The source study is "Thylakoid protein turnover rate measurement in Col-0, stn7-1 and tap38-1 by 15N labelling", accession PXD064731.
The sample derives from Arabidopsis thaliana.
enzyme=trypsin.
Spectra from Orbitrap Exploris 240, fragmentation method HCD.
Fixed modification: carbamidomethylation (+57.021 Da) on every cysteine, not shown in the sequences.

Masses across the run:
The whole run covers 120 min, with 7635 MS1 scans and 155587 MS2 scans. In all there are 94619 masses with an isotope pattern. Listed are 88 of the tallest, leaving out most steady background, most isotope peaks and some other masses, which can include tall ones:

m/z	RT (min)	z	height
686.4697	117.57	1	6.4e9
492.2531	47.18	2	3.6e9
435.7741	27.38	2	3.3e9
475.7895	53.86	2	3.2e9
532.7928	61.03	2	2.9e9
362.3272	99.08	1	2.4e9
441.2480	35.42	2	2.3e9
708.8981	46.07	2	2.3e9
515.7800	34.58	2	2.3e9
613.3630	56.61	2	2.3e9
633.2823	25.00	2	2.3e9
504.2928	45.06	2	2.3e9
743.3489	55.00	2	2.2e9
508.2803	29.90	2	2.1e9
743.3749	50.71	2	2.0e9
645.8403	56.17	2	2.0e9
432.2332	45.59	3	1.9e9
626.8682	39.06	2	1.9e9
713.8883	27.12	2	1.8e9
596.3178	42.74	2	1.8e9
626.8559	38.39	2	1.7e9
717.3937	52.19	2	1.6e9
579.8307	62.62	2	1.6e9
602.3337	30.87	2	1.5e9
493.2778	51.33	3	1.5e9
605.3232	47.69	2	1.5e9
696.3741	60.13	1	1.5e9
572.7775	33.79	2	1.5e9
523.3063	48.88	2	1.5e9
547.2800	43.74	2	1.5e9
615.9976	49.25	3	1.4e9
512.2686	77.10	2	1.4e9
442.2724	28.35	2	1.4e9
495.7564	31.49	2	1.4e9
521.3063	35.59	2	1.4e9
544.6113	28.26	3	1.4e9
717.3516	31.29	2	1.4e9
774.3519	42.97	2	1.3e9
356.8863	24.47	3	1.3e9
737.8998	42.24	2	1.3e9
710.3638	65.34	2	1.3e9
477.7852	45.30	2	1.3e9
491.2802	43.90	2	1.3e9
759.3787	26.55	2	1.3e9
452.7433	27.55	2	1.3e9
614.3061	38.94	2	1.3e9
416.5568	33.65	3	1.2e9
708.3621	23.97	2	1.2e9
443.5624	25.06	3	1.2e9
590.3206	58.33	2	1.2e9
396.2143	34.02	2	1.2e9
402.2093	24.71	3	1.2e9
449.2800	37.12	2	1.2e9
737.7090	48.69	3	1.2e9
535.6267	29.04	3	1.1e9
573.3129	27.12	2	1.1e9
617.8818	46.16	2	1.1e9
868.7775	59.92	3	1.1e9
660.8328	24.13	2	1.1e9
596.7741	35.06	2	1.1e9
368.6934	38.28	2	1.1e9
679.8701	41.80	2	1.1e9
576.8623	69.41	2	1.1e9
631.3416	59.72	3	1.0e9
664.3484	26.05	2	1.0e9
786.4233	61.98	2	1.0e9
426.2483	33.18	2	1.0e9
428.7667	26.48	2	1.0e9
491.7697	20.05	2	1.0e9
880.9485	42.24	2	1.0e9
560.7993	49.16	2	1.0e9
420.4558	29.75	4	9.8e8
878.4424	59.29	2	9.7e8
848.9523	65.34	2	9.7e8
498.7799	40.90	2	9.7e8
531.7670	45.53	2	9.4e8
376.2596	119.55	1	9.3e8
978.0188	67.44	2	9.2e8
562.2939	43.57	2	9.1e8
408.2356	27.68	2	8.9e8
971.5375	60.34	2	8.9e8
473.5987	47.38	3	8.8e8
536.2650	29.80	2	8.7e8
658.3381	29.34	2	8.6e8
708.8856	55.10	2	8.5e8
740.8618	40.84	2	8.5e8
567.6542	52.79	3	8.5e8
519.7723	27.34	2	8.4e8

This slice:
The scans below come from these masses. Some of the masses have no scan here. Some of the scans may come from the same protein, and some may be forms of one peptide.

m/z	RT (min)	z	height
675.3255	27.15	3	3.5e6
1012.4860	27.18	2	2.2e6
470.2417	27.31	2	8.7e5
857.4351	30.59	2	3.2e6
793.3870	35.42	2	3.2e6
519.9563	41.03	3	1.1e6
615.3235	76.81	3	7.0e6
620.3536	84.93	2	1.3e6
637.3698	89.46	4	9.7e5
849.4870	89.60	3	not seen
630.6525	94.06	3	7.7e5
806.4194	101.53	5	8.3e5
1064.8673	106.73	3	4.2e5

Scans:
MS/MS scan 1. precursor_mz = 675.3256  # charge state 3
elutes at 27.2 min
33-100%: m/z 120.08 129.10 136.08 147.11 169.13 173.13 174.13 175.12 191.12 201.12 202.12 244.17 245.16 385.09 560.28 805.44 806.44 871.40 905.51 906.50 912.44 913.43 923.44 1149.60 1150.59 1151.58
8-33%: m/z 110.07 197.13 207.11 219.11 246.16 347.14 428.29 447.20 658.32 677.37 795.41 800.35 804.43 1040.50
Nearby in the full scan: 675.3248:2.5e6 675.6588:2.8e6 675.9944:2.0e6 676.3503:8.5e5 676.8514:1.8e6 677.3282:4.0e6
Peak labels: 110.07: immonium H, 129.10: y1-H2O, 136.08: immonium Y, 147.11: y1, 800.35: b9, 871.40: b10, 912.44: y8, 1040.50: y9
Top candidate: ASSHSSATAALQSEYGLSEK
Estimated probability: 90%
Next best: none close

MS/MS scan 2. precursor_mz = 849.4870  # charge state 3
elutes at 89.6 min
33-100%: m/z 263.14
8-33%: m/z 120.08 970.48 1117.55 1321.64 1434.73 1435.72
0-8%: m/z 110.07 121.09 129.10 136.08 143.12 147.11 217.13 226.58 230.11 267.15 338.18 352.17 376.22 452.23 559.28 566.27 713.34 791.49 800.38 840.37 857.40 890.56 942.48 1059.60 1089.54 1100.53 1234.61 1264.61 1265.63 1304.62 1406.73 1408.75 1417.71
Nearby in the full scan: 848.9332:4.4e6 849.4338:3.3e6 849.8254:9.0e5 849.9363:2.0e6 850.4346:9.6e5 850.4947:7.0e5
Peak labels: 110.07: immonium H, 129.10: y1-H2O, 147.11: y1, 791.49: b7, 890.56: b8, 1059.60: y9
Top candidate: KHIIEGIVVGLDNVDEVIELITK
Estimated probability: 60%
Next best: other (prob. 40%)

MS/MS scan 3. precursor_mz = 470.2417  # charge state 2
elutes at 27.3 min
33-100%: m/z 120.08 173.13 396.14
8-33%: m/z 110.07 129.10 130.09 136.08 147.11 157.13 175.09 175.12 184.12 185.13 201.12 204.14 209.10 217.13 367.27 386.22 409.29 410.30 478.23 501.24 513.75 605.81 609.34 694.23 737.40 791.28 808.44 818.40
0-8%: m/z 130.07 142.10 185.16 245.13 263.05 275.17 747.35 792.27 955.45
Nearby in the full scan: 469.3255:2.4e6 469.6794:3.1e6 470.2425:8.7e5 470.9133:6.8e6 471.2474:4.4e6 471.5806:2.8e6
Peak labels: 120.08: immonium F, 175.09: a2, 175.12: y1, 609.34: y5, 737.40: y6, 747.35: b7-H2O, 808.44: y7
Top candidate: MAQSFSLR
Estimated probability: 99%
Next best: none close

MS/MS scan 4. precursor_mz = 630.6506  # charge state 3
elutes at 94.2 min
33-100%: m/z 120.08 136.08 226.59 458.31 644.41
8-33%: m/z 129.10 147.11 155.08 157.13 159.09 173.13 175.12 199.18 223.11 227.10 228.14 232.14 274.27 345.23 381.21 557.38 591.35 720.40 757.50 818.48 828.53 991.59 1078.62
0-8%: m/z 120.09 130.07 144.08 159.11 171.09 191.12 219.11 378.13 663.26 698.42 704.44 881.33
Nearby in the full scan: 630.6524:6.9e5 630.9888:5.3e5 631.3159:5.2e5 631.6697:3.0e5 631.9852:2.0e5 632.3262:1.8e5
Peak labels: 136.08: immonium Y, 175.12: y1, 232.14: y2, 345.23: y3, 458.31: y4, 557.38: y5, 644.41: y6, 663.26: b6-H2O, 757.50: y7, 828.53: y8, 881.33: b8-H2O, 991.59: y9, 1078.62: y10
Top candidate: EATESYMSYALSVLLGR
Estimated probability: 99%
Next best: none close
Looks chimeric with: FAFDDYSLLNLPISFK, charge 3, m/z 630.67; its peaks: 147.11: y1, 219.11: b2, 381.21: y3, 591.35: y5, 704.44: y6, 818.48: y7

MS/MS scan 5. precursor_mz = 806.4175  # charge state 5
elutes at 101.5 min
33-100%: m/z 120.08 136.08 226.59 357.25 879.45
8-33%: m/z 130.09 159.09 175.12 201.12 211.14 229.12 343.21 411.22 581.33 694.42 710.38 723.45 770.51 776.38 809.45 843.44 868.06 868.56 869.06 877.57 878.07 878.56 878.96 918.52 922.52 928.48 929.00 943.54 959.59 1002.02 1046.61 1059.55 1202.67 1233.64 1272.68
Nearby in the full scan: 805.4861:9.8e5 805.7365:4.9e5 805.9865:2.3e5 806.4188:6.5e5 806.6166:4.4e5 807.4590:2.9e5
Peak labels: 120.08: immonium F, 175.12: y1, 201.12: a2, 229.12: b2, 343.21: y3, 411.22: internal-PLAE, 581.33: internal-PLAEAV, 710.38: b7, 723.45: y7, 809.45: b8, 843.44: y15^2, 878.96: y16^2, 922.52: b9, 928.48: y17^2, 1002.02: y18^2, 1059.55: y19^2
Top candidate: LDPLAEAVLLSDLDQDTVDFVANFDNSQKEPAVLPAR as its M+2 isotope
Estimated probability: 85%
Next best: other (prob. 15%)

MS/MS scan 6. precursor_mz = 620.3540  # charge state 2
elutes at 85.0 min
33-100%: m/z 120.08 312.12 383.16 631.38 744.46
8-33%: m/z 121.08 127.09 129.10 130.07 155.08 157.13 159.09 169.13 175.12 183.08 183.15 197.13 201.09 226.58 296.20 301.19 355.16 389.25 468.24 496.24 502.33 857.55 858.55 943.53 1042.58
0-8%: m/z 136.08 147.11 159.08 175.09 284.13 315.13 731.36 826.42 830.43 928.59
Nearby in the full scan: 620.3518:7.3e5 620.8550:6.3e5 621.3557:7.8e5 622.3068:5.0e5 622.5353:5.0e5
Peak labels: 155.08: a2, 175.12: y1, 183.08: b2, 201.09: internal-AE, 284.13: a3, 312.12: b3, 355.16: a4, 383.16: b4, 389.25: y3, 502.33: y4, 631.38: y5, 744.46: y6, 857.55: y7, 928.59: y8
Top candidate: (-17.03)-QAEAILEITLR
Estimated probability: 99%
Next best: none close

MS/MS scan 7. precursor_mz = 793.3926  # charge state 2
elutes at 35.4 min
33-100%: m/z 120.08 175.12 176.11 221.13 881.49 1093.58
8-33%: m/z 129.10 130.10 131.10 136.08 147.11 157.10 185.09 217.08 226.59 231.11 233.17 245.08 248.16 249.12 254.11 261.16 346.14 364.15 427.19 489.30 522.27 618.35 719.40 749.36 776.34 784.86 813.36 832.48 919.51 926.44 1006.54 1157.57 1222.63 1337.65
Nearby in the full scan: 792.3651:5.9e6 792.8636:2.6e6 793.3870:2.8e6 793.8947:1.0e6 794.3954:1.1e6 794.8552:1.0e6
Peak labels: 120.08: immonium F, 129.10: y1-H2O, 147.11: y1, 217.08: internal-TD, 221.13: a2, 231.11: b2-H2O, 245.08: internal-DE, 248.16: y2, 249.12: b2, 364.15: b3, 489.30: y4, 618.35: y5, 719.40: y6, 832.48: y7, 919.51: y8, 1006.54: y9, 1093.58: y10, 1222.63: y11, 1337.65: y12
Top candidate: FTDESSSLTEQITK
Estimated probability: 99%
Next best: none close

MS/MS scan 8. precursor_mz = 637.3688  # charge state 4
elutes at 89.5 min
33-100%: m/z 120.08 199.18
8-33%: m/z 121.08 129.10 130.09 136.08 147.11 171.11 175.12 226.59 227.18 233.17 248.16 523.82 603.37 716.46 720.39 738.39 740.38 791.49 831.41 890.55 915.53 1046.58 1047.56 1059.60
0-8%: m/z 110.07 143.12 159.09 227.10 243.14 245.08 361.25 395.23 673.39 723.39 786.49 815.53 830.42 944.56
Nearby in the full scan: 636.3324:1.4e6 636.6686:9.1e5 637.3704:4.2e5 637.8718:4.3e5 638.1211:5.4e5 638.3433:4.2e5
Peak labels: 110.07: immonium H, 129.10: y1-H2O, 130.09: y1-NH3, 147.11: y1, 248.16: y2, 361.25: y3, 523.82: b10^2, 603.37: y5, 716.46: y6, 791.49: b7, 815.53: y7, 890.55: b8, 944.56: y8, 1059.60: y9
Top candidate: KHIIEGIVVGLDNVDEVIELITK
Estimated probability: 99%
Next best: none close

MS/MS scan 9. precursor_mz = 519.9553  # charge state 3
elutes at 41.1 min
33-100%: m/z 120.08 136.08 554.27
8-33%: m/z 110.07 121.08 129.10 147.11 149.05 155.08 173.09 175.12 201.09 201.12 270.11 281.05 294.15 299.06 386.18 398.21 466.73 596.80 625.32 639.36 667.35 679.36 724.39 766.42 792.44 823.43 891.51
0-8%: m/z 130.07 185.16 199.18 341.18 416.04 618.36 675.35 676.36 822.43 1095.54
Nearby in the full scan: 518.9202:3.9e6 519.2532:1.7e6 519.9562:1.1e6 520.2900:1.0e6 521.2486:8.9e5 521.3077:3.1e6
Peak labels: 136.08: immonium Y, 175.12: y1, 270.11: internal-GDP, 386.18: b4, 554.27: b6, 639.36: a7, 667.35: b7, 679.36: y5, 766.42: b8, 792.44: y6, 891.51: y7
Top candidate: RGGDPALVLNNLYR
Estimated probability: 90%
Next best: none close

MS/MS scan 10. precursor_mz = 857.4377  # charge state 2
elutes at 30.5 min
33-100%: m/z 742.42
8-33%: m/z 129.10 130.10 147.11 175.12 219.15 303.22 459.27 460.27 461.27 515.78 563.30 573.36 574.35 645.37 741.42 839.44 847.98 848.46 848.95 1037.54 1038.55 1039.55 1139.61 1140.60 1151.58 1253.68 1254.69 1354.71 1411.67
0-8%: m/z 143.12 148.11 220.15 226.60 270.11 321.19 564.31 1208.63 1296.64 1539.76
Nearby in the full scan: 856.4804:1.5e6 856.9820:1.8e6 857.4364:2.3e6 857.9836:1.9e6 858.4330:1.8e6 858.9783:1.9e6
Peak labels: 129.10: y1-H2O, 147.11: y1
Top candidate: KFTDESSSLTEQITK
Estimated probability: 60%
Next best: other (prob. 40%)

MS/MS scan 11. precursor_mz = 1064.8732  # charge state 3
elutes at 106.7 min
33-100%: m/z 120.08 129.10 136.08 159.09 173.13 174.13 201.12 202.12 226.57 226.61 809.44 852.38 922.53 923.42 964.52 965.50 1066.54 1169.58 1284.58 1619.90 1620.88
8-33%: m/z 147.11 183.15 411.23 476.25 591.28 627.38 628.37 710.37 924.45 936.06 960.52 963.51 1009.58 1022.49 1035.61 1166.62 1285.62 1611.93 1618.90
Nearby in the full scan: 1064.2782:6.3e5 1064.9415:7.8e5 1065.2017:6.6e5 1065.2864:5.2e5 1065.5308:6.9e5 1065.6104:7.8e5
Peak labels: 120.08: immonium F, 129.10: y1-H2O, 147.11: y1, 201.12: a2, 411.23: internal-PLAE, 476.25: y4, 591.28: y5, 710.37: b7, 809.44: b8, 852.38: y7, 922.53: b9, 923.42: y8, 1022.49: y9, 1035.61: b10, 1169.58: y10, 1284.58: y11
Top candidate: LDPLAEAVLLSDLDQDTVDFVANFDNSQK
Estimated probability: 90%
Next best: none close

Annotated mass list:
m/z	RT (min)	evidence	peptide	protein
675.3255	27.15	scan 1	ASSHSSATAALQSEYGLSEK	GYRA
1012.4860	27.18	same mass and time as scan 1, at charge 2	ASSHSSATAALQSEYGLSEK	GYRA
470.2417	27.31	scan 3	MAQSFSLR	GYRA
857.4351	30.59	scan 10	KFTDESSSLTEQITK (uncertain)	GYRA, if the peptide is right
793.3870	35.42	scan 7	FTDESSSLTEQITK	GYRA
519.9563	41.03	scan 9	RGGDPALVLNNLYR	GYRA
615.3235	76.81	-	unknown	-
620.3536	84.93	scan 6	(-17.03)-QAEAILEITLR	GYRA
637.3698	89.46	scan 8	KHIIEGIVVGLDNVDEVIELITK	GYRA
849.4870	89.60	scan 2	KHIIEGIVVGLDNVDEVIELITK (uncertain)	GYRA, if the peptide is right
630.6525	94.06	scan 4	EATESYMSYALSVLLGR	GYRA
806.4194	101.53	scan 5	LDPLAEAVLLSDLDQDTVDFVANFDNSQKEPAVLPAR as its M+2 isotope	GYRA
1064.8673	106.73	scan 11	LDPLAEAVLLSDLDQDTVDFVANFDNSQK	GYRA

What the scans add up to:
- Scans 1, 3, 4, 5, 6, 7, 8, 9 and 11: 9 peptides of DNA gyrase subunit A, chloroplastic/mitochondrial (GYRA, Q9CAF6). These scans cover residues 109-125, 185-192, 220-256, 404-417, 472-525 and 535-548 of its 950 residues. Scans 2 and 10 may belong here too.